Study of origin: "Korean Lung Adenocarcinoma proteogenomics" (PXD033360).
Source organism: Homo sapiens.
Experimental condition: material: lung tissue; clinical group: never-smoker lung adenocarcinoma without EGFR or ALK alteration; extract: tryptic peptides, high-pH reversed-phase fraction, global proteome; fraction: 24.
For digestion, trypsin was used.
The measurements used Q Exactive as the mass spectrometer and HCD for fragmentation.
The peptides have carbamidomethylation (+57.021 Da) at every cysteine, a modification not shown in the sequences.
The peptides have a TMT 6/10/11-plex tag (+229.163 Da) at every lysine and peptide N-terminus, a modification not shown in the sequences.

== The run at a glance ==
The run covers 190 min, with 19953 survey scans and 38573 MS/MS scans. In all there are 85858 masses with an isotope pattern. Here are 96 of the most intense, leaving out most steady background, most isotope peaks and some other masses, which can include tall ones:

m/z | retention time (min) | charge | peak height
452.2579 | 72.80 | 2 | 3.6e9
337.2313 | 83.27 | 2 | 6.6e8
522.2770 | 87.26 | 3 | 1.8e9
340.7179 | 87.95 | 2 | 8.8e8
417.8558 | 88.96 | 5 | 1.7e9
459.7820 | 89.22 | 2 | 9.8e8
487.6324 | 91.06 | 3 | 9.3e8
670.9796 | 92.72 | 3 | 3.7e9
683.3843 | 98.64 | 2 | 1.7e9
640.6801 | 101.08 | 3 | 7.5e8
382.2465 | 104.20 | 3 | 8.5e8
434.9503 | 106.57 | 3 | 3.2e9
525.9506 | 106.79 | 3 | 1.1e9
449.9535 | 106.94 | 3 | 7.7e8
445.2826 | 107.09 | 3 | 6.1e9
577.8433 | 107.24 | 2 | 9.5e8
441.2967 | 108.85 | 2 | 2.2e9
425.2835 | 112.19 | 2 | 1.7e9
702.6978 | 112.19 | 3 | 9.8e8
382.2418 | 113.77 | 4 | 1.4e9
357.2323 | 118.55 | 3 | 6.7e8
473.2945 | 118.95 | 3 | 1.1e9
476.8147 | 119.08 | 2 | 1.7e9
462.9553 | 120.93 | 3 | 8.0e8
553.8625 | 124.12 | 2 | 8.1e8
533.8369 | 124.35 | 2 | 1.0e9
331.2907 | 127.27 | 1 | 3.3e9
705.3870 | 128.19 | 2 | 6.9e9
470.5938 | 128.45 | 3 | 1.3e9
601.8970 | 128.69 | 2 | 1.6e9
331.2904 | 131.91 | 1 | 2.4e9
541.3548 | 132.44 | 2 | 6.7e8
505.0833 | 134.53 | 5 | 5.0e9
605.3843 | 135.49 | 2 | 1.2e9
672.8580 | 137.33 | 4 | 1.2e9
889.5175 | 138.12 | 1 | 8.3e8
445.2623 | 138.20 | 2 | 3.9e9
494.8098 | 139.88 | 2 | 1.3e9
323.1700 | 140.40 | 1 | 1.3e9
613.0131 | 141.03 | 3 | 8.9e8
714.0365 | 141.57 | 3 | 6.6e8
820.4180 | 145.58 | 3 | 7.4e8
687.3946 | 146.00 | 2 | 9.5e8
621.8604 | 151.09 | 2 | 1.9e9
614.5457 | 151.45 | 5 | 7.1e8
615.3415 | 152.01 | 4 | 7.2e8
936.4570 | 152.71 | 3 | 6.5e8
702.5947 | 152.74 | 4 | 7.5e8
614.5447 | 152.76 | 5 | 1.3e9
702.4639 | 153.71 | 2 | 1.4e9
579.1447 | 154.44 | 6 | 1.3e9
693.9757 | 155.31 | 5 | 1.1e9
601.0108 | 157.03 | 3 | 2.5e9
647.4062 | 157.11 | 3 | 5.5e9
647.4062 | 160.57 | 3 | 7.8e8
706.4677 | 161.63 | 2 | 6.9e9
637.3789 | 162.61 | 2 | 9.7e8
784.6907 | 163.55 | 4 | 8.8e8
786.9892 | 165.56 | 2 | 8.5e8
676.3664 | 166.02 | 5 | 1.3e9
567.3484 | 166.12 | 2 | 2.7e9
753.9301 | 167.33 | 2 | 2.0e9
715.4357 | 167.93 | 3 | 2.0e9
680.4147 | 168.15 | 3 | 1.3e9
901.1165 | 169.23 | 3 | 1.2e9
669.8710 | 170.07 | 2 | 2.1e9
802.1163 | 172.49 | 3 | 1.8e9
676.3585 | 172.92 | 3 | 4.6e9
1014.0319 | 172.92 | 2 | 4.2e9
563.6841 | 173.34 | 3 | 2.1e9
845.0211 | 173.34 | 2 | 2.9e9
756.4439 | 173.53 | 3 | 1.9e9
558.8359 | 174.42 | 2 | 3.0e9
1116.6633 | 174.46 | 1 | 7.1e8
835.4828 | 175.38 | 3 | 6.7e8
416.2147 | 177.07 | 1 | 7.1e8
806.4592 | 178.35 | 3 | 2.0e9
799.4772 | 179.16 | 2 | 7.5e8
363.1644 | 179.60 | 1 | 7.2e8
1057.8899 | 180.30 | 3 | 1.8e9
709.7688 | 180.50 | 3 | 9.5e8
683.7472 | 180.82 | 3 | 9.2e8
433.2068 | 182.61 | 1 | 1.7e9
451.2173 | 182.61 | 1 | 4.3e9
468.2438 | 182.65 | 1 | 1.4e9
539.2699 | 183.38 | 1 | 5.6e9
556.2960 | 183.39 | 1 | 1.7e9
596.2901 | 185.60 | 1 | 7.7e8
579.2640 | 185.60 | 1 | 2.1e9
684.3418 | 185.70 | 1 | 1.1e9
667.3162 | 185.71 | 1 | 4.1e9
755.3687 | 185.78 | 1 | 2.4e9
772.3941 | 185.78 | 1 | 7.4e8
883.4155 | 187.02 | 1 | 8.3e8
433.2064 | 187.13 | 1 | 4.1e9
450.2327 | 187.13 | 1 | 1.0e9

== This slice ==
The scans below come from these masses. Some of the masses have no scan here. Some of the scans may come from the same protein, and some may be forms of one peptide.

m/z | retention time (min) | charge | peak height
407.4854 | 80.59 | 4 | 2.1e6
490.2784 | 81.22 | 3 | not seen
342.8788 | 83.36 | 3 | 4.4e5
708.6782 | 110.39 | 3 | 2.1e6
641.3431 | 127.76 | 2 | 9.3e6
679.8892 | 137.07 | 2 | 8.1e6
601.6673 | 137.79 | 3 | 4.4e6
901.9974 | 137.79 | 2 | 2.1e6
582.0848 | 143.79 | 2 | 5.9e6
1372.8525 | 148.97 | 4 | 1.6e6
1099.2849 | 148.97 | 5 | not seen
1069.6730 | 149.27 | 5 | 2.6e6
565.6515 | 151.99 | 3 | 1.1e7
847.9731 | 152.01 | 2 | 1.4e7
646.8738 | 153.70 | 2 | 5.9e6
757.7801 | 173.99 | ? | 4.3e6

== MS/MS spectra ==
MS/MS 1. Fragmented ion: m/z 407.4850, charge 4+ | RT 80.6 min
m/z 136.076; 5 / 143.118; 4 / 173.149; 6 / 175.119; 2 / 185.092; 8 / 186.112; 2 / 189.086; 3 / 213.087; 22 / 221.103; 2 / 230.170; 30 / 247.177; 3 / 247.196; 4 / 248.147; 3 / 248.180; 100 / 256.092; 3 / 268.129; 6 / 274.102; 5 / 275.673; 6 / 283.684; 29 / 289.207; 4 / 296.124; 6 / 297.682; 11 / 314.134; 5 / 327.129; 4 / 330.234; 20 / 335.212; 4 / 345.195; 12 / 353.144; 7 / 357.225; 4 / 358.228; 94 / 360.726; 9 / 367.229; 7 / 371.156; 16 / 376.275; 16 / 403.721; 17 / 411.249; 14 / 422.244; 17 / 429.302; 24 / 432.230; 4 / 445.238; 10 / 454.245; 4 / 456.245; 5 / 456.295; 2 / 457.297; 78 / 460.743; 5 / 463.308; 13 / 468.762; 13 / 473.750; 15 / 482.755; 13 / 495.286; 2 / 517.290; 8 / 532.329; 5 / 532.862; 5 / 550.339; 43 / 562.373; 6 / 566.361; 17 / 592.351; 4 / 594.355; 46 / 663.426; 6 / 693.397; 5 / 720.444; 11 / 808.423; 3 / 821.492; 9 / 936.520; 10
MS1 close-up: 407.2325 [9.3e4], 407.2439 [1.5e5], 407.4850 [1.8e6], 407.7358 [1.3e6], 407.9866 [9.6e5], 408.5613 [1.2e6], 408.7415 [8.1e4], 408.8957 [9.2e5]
Peak identities:
* 185.092 = int PD-CO
* 213.087 = int PD
* 230.170 = intact tag
* 256.092 = int DTG-H2O
* 274.102 = int DTG
* 275.673 = y3++
* 296.124 = int PDT-H2O
* 297.682 = b3++
* 314.134 = int PDT
* 330.234 = a1
* 358.228 = b1
* 360.726 = y5++
* 371.156 = int PDTG
* 376.275 = y1
* 403.721 = b5++
* 411.249 = y6++
* 429.302 = a2
* 445.238 = b6-H2O++
* 454.245 = b6++
* 457.297 = b2
* 463.308 = y2
* 468.762 = y7++
* 473.750 = b7-H2O++
* 482.755 = b7++
* 517.290 = y8++
* 532.329 = y3-H2O
* 550.339 = y3
* 566.361 = a3
* 594.355 = b3
* 663.426 = y4
* 720.444 = y5
* 821.492 = y6
* 936.520 = y7
Interpretation: QVHPDTGISSK
Est. probability: 99%
Next best: none
Source protein: Histone H2B type 1-D (H2BC5, P58876) (or a close relative)

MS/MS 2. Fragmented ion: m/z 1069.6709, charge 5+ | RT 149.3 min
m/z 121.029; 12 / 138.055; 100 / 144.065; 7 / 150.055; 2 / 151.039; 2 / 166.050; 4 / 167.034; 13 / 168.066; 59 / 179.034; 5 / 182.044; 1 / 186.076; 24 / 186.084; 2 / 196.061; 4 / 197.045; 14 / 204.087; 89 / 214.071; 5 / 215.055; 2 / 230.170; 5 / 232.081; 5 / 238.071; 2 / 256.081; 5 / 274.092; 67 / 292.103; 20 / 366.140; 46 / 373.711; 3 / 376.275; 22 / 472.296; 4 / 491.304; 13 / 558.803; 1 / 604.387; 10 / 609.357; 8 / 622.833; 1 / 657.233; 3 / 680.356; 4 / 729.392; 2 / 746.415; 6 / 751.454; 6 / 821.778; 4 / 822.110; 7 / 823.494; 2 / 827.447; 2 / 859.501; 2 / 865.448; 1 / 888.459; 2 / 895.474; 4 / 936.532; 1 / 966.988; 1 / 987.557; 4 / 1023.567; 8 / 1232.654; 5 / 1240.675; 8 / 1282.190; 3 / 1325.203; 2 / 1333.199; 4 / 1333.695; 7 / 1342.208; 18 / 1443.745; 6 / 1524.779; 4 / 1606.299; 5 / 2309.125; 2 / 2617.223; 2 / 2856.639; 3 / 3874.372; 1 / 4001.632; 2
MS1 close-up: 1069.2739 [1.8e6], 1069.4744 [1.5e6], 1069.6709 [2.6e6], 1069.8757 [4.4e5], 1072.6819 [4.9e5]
Peak identities:
* 138.055 = HexNAc fragment oxonium
* 144.065 = HexNAc fragment oxonium
* 168.066 = HexNAc-2H2O oxonium
* 186.076 = HexNAc-H2O oxonium
* 204.087 = HexNAc oxonium
* 230.170 = intact tag
* 366.140 = HexHexNAc oxonium
* 373.711 = b4++
* 376.275 = y1
* 472.296 = b2
* 491.304 = y2
* 558.803 = b7++
* 604.387 = y3
* 609.357 = b3
* 622.833 = b8++
* 729.392 = b10++
* 746.415 = b4
* 751.454 = y4
* 827.447 = Y0+++
* 859.501 = b5
* 865.448 = b13++
* 936.532 = y6
* 987.557 = b6
* 1023.567 = y7
* 1240.675 = Y0++
* 1342.208 = Y1++
* 1443.745 = Y2++
* 1524.779 = Y3++
Interpretation: ELHHLQEQNVSNAFLDK, glycosylated (about 2864 Da of glycan, composition uncertain)
Est. probability: 90%
Next best: none
Source protein: Ceruloplasmin (CP, P00450)

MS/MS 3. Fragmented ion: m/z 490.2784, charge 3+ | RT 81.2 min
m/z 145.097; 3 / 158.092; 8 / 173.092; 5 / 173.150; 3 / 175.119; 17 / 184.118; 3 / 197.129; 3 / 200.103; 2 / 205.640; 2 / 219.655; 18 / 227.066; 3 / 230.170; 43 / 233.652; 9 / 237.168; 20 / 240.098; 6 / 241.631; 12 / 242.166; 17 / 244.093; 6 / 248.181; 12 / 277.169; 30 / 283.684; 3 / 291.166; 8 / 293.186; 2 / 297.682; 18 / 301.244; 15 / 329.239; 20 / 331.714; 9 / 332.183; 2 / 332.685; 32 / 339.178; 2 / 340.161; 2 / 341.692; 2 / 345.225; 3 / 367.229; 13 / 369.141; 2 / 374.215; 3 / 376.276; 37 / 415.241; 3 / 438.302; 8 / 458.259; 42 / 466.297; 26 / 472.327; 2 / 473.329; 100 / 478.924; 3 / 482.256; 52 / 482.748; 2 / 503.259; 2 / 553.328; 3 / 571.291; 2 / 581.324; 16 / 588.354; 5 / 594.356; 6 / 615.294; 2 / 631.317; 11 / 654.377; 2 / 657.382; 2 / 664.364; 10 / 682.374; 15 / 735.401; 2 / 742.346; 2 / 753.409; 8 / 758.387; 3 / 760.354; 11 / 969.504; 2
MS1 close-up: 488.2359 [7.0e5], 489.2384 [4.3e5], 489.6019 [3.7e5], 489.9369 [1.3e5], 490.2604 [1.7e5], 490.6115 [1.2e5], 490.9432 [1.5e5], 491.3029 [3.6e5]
Peak identities:
* 145.097 = int TA-CO
* 173.092 = int TA
* 184.118 = b1++
* 200.103 = int AQ
* 230.170 = intact tag
* 237.168 = y2++
* 241.631 = b2++
* 244.093 = int QD
* 291.166 = b3++
* 332.685 = b4-H2O++
* 341.692 = b4++
* 367.229 = b1
* 376.276 = y1
* 473.329 = y2
* 482.256 = b2
* 553.328 = a3
* 581.324 = b3
* 588.354 = y3
* 654.377 = a4
* 664.364 = b4-H2O
* 682.374 = b4
* 735.401 = b5-H2O
* 753.409 = b5
Interpretation: HDVTAQDPK
Est. probability: 99%
Next best: none
Source protein: Splicing factor 3B subunit 2 (SF3B2, Q13435)

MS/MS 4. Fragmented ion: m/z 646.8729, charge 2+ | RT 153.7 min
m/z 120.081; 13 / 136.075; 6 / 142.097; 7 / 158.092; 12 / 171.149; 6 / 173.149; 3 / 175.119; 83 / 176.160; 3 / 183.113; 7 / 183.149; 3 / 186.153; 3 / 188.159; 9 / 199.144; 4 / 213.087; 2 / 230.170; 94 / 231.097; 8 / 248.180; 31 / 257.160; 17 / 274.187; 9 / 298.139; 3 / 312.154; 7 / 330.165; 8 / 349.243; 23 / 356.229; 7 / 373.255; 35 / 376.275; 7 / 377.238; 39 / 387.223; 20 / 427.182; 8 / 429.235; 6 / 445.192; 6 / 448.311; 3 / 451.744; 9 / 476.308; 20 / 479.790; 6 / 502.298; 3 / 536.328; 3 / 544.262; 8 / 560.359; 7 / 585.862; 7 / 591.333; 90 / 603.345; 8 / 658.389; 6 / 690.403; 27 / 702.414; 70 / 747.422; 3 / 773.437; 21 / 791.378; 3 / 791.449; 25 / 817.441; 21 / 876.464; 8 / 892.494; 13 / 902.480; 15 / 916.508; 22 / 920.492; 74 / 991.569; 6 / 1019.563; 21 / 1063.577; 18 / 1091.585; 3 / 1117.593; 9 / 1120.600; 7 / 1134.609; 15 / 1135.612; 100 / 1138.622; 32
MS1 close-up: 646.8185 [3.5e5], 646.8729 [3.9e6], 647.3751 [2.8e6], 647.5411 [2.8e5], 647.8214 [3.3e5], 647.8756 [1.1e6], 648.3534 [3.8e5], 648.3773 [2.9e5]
Peak identities:
* 120.081 = immonium F
* 158.092 = y1-NH3
* 171.149 = int VV-CO
* 175.119 = y1
* 199.144 = int VV
* 213.087 = int TE-H2O
* 230.170 = intact tag
* 231.097 = int TE
* 257.160 = y2-NH3
* 274.187 = y2
* 312.154 = int VTE-H2O
* 330.165 = int VTE
* 349.243 = a1
* 356.229 = y3-NH3
* 373.255 = y3
* 377.238 = b1
* 429.235 = int VTEV
* 445.192 = int DVTE
* 448.311 = a2
* 476.308 = b2
* 502.298 = y4
* 591.333 = b3
* 603.345 = y5
* 690.403 = b4
* 702.414 = y6
* 773.437 = b5-H2O
* 791.449 = b5
* 817.441 = y7
* 892.494 = a6
* 902.480 = b6-H2O
* 916.508 = y8
* 920.492 = b6
* 991.569 = a7
* 1019.563 = b7
Interpretation: FVDVTEVVR
Est. probability: 99%
Next best: none
Source protein: Glutathione hydrolase 1 proenzyme (GGT1, P19440) (or a close relative)

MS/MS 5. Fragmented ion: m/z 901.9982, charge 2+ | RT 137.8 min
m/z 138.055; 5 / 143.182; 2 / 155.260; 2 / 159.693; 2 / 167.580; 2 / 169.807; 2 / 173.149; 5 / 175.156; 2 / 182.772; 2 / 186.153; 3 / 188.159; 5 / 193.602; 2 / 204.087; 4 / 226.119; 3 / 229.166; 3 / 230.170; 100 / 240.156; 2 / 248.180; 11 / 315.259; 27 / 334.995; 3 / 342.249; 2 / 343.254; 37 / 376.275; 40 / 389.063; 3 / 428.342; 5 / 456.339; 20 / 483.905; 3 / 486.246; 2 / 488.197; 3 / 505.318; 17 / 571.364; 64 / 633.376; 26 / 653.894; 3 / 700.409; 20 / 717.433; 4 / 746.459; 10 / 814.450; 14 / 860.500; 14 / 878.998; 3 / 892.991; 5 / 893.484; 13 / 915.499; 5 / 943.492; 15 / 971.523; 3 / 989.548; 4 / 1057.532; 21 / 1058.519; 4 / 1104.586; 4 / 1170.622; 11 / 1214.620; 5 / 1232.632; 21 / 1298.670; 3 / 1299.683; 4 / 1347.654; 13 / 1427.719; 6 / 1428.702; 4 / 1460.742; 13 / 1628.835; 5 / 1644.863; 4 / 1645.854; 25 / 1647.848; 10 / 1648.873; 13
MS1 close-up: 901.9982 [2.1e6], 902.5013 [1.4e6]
Peak identities:
* 230.170 = intact tag
* 315.259 = a1
* 343.254 = b1
* 376.275 = y1
* 428.342 = a2
* 456.339 = b2
* 505.318 = y2
* 571.364 = b3
* 633.376 = y3
* 700.409 = b4
* 746.459 = y4
* 814.450 = b5
* 860.500 = y5
* 892.991 = precursor-H2O++
* 893.484 = precursor-NH3++
* 915.499 = a6
* 943.492 = b6
* 989.548 = y6
* 1057.532 = b7
* 1170.622 = b8
* 1214.620 = y8-H2O
* 1232.632 = y8
* 1298.670 = b9
* 1299.683 = b9 isotope
* 1347.654 = y9
* 1427.719 = b10
* 1460.742 = y10
Interpretation: LLDENENLQEK
Est. probability: 99%
Next best: none
Source protein: Phosphoprotein associated with glycosphingolipid-enriched microdomains 1 (PAG1, Q9NWQ8)

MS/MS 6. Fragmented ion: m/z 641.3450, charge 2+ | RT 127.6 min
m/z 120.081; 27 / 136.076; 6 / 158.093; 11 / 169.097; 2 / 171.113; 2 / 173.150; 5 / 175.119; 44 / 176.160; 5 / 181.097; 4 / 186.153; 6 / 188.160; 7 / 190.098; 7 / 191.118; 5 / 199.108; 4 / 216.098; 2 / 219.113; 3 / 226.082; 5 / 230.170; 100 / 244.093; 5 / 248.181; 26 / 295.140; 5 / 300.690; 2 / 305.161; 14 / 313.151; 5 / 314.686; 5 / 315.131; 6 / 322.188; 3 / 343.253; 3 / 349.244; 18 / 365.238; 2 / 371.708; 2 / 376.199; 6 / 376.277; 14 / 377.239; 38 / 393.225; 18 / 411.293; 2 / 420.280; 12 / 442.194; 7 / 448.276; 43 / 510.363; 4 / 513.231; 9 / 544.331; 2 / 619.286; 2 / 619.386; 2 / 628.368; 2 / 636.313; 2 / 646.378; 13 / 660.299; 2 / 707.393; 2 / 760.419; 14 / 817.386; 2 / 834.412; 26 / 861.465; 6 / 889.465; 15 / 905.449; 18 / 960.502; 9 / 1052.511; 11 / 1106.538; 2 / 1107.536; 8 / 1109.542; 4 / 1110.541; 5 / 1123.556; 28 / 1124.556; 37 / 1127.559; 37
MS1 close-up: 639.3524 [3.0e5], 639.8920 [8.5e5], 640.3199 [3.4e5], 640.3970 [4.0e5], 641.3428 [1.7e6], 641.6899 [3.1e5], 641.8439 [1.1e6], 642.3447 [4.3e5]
Peak identities:
* 120.081 = immonium F
* 158.093 = y1-NH3
* 169.097 = int AP
* 171.113 = int PT-CO
* 175.119 = y1
* 181.097 = int PT-H2O
* 191.118 = int AF-CO
* 199.108 = int PT
* 216.098 = int TN
* 219.113 = int AF
* 226.082 = int NE-H2O
* 230.170 = intact tag
* 244.093 = int NE
* 295.140 = int PTN-H2O
* 305.161 = y2-NH3
* 313.151 = int PTN
* 315.131 = int NEA
* 322.188 = y2
* 349.244 = a1
* 376.199 = y3-NH3
* 377.239 = b1
* 393.225 = y3
* 420.280 = a2
* 442.194 = int PTNE
* 448.276 = b2
* 513.231 = int PTNEA
* 619.286 = y5-NH3
* 628.368 = b4-H2O
* 636.313 = y5
* 646.378 = b4
* 660.299 = int PTNEAF
* 760.419 = b5
* 817.386 = y7-NH3
* 834.412 = y7
* 861.465 = a6
* 889.465 = b6
* 905.449 = y8
* 960.502 = b7
Interpretation: FAPTNEAFR
Est. probability: 99%
Next best: none
Source protein: Transforming growth factor-beta-induced protein ig-h3 (TGFBI, Q15582)

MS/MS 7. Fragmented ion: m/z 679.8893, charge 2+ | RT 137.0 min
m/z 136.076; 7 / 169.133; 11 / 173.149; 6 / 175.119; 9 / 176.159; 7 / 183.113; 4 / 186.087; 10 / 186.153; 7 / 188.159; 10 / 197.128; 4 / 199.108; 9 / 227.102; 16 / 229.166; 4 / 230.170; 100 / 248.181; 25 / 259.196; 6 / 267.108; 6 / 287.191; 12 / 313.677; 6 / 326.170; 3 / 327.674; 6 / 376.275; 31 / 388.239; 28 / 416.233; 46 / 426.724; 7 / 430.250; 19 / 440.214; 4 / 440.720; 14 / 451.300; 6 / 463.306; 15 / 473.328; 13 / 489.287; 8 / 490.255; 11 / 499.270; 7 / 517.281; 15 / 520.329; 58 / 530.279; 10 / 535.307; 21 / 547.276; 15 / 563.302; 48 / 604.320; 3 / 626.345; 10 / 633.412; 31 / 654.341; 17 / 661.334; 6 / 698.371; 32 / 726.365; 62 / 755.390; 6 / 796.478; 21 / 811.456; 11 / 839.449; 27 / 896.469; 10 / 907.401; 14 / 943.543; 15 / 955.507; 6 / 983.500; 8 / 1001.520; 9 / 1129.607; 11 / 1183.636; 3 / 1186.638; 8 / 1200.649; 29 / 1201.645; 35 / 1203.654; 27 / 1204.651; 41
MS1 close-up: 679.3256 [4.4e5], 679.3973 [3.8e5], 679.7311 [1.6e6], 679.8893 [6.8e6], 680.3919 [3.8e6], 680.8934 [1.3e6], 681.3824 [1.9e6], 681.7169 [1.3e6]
Peak identities:
* 136.076 = immonium Y
* 230.170 = intact tag
* 259.196 = a1
* 287.191 = b1
* 376.275 = y1
* 388.239 = a2
* 416.233 = b2
* 463.306 = y2
* 520.329 = y3
* 535.307 = a3
* 563.302 = b3
* 633.412 = y4
* 698.371 = a4
* 726.365 = b4
* 796.478 = y5
* 811.456 = a5
* 839.449 = b5
* 896.469 = b6
* 943.543 = y6
* 955.507 = a7
* 983.500 = b7
Interpretation: GEFYIGSK
Est. probability: 99%
Next best: none
Source protein: Ceruloplasmin (CP, P00450)

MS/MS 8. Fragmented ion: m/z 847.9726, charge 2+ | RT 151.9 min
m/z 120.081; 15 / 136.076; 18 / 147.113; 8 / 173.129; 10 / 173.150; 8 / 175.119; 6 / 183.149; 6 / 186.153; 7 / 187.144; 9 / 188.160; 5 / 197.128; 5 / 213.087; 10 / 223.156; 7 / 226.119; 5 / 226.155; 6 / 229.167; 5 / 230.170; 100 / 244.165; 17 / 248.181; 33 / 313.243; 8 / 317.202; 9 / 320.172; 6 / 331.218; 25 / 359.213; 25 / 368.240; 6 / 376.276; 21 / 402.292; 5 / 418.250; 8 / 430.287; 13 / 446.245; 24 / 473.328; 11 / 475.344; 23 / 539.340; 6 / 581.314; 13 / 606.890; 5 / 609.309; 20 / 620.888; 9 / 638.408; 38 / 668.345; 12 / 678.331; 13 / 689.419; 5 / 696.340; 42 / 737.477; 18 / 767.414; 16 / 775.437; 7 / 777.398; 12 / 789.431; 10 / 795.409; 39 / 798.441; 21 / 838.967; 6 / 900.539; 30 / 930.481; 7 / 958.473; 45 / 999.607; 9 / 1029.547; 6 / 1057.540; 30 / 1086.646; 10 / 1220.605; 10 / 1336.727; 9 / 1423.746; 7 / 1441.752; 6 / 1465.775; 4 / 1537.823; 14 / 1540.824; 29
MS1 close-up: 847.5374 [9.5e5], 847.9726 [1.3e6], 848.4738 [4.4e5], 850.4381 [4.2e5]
Peak identities:
* 136.076 = immonium Y
* 230.170 = intact tag
* 331.218 = a1
* 359.213 = b1
* 418.250 = a2
* 446.245 = b2
* 475.344 = y2
* 581.314 = a3
* 609.309 = b3
* 638.408 = y3
* 668.345 = a4
* 678.331 = b4-H2O
* 696.340 = b4
* 737.477 = y4
* 767.414 = a5
* 777.398 = b5-H2O
* 789.431 = b9++
* 795.409 = b5
* 838.967 = precursor-H2O++
* 900.539 = y5
* 930.481 = a6
* 958.473 = b6
* 999.607 = y6
* 1029.547 = a7
* 1057.540 = b7
* 1086.646 = y7
* 1220.605 = b8
* 1336.727 = y9
Interpretation: ESYSVYVYKV
Est. probability: 99%
Next best: none
Source protein: Histone H2B type 1-D (H2BC5, P58876) (or a close relative)

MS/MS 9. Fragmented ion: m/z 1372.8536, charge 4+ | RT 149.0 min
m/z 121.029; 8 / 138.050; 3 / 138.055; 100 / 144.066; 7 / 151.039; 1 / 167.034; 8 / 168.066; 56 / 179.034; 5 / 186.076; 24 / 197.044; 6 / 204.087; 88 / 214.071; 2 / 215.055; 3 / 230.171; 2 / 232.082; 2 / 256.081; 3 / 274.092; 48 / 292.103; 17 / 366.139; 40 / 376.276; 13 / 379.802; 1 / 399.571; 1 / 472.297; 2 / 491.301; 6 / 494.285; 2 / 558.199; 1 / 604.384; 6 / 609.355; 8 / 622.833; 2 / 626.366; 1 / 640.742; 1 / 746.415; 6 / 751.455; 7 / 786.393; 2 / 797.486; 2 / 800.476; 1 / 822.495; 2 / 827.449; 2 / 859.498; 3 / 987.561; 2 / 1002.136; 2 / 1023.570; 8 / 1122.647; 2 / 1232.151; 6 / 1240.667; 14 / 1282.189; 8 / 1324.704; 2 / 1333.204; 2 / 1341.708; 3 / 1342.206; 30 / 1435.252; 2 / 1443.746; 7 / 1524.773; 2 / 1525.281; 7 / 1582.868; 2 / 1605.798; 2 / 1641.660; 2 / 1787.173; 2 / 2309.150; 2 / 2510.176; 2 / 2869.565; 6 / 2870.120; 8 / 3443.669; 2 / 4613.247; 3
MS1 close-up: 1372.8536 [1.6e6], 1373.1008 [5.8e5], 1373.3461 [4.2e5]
Peak identities:
* 138.055 = HexNAc fragment oxonium
* 144.066 = HexNAc fragment oxonium
* 168.066 = HexNAc-2H2O oxonium
* 186.076 = HexNAc-H2O oxonium
* 204.087 = HexNAc oxonium
* 230.171 = intact tag
* 274.092 = NeuAc-H2O oxonium
* 292.103 = NeuAc oxonium
* 366.139 = HexHexNAc oxonium
* 376.276 = y1
* 472.297 = b2
* 491.301 = y2
* 494.285 = b6++
* 604.384 = y3
* 609.355 = b3
* 622.833 = b8++
* 746.415 = b4
* 751.455 = y4
* 822.495 = y5
* 827.449 = Y0+++
* 859.498 = b5
* 987.561 = b6
* 1023.570 = y7
* 1122.647 = y8
* 1240.667 = Y0++
* 1342.206 = Y1++
* 1443.746 = Y2++
* 1524.773 = Y3++
* 1525.281 = Y3++ isotope
* 1605.798 = Y4++
Interpretation: ELHHLQEQNVSNAFLDK carrying about 3008 Da of N-glycan of unsettled composition
Est. probability: 90%
Next best: none
Source protein: Ceruloplasmin (CP, P00450)

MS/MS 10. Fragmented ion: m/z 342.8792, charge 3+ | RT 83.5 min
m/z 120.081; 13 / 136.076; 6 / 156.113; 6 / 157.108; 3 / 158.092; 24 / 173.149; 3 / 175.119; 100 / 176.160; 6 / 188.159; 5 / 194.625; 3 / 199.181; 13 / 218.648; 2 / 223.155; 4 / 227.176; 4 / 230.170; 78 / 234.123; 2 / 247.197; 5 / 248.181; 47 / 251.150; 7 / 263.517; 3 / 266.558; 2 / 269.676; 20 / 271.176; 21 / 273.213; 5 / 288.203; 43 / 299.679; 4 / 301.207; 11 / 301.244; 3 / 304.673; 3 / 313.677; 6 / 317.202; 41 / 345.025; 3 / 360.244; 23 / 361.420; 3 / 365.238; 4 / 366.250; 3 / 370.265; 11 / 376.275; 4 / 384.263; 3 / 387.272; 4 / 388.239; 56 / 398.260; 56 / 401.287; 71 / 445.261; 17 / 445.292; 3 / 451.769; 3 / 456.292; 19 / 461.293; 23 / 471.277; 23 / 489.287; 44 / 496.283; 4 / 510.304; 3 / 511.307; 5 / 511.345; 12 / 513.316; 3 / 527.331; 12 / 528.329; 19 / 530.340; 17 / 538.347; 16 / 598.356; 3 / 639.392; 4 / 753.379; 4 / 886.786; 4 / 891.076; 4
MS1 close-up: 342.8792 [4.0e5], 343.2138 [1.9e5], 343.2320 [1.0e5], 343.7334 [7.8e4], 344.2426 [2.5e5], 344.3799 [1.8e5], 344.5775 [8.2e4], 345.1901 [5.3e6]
Peak identities:
* 157.108 = y1-H2O
* 158.092 = y1-NH3
* 175.119 = y1
* 199.181 = int LL-CO
* 223.155 = int HL-CO
* 227.176 = int LL
* 230.170 = intact tag
* 251.150 = int HL
* 269.676 = y4++
* 271.176 = y2-NH3
* 288.203 = y2
* 304.673 = b4-H2O++
* 313.677 = b4++
* 317.202 = b1
* 360.244 = a2
* 384.263 = y3-NH3
* 388.239 = b2
* 401.287 = y3
* 461.293 = a3
* 471.277 = b3-H2O
* 489.287 = b3
* 538.347 = y4
* 639.392 = y5
Interpretation: SATHLLR
Est. probability: 99%
Next best: none
Source protein: Annexin A8 (ANXA8, P13928) (or a close relative)

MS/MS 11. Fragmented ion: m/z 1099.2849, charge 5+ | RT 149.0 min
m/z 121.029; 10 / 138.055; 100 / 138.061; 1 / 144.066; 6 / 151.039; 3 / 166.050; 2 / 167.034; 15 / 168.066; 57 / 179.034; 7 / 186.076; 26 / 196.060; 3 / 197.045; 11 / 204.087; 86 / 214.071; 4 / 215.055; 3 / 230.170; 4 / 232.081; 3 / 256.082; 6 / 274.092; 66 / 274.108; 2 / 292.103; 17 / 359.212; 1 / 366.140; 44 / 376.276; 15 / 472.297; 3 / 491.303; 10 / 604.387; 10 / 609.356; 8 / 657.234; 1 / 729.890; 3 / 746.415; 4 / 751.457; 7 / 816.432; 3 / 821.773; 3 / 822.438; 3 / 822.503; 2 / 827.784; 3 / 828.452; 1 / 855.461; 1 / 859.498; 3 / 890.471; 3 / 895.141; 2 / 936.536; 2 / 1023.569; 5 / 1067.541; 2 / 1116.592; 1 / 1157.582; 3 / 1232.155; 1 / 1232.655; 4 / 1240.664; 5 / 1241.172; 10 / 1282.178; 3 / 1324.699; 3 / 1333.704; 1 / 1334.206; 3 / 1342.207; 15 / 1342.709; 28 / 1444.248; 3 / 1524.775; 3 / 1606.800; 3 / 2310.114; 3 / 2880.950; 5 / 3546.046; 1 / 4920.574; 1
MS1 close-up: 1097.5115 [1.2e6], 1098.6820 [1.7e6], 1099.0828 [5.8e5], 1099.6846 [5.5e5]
Peak identities:
* 138.055 = HexNAc fragment oxonium
* 144.066 = HexNAc fragment oxonium
* 168.066 = HexNAc-2H2O oxonium
* 186.076 = HexNAc-H2O oxonium
* 204.087 = HexNAc oxonium
* 230.170 = intact tag
* 359.212 = b1
* 366.140 = HexHexNAc oxonium
* 376.276 = y1
* 472.297 = b2
* 491.303 = y2
* 604.387 = y3
* 609.356 = b3
* 746.415 = b4
* 751.457 = y4
* 859.498 = b5
* 895.141 = Y1+++
* 936.536 = y6
* 1023.569 = y7
* 1116.592 = b7
* 1240.664 = Y0++
* 1241.172 = Y0++ isotope
* 1342.207 = Y1++
* 1342.709 = Y1++ isotope
* 1524.775 = Y3++
Interpretation: ELHHLQEQNVSNAFLDK carrying about 3010 Da of N-glycan of unsettled composition, taking the precursor as the M+2 isotope peak
Est. probability: 90%
Next best: none
Source protein: Ceruloplasmin (CP, P00450)

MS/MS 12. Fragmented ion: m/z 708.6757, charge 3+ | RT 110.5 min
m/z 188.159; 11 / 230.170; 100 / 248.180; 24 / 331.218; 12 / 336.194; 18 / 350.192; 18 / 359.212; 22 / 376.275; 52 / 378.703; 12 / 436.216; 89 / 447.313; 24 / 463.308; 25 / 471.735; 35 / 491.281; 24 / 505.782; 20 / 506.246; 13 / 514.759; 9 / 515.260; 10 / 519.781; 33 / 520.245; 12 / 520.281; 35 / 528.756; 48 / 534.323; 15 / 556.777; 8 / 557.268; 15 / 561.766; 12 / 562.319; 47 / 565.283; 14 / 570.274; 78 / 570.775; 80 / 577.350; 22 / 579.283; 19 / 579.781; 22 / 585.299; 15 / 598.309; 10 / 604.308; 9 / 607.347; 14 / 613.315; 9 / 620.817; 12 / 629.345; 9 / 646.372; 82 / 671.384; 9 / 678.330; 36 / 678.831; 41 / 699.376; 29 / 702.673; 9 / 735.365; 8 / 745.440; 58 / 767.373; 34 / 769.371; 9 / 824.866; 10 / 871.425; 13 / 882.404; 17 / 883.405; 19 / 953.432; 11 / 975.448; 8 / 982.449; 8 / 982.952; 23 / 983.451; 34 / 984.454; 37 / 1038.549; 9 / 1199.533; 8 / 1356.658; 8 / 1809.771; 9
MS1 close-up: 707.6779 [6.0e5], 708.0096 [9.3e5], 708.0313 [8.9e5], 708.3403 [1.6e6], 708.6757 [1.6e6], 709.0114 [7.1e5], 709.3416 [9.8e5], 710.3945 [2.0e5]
Peak identities: none
Interpretation: not identified

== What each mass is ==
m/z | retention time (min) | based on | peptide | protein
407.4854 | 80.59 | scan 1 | QVHPDTGISSK | H2BC5 (or a close relative)
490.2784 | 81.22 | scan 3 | HDVTAQDPK | SF3B2
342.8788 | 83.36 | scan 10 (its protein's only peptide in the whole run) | SATHLLR | ANXA8 (or a close relative) (rests on one peptide)
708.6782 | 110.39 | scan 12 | unknown | -
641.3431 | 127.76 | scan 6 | FAPTNEAFR | TGFBI
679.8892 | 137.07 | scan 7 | GEFYIGSK | CP
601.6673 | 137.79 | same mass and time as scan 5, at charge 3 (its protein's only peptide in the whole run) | LLDENENLQEK | PAG1 (rests on one peptide)
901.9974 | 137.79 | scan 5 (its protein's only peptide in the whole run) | LLDENENLQEK | PAG1 (rests on one peptide)
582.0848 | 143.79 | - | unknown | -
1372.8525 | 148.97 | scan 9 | ELHHLQEQNVSNAFLDK plus an N-glycan near 3008 Da; its composition is open | CP
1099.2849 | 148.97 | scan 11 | ELHHLQEQNVSNAFLDK carrying about 3010 Da of N-glycan of unsettled composition, taking the precursor as the M+2 isotope peak | CP
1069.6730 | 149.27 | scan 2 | ELHHLQEQNVSNAFLDK carrying about 2864 Da of N-glycan of unsettled composition | CP
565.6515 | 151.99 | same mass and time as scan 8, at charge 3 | ESYSVYVYKV | H2BC5 (or a close relative)
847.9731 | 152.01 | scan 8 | ESYSVYVYKV | H2BC5 (or a close relative)
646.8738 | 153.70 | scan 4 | FVDVTEVVR | GGT1 (or a close relative)
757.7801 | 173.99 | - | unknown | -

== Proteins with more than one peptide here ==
- Scans 1 and 8: 2 peptides of Histone H2B type 1-D (H2BC5, P58876). These scans cover residues 36-45 and 48-58 of its 126 residues. Each could also come from a close relative.
- Scans 2, 7, 9 and 11: 2 peptides of Ceruloplasmin (CP, P00450). These scans cover residues 754-778 of its 1065 residues.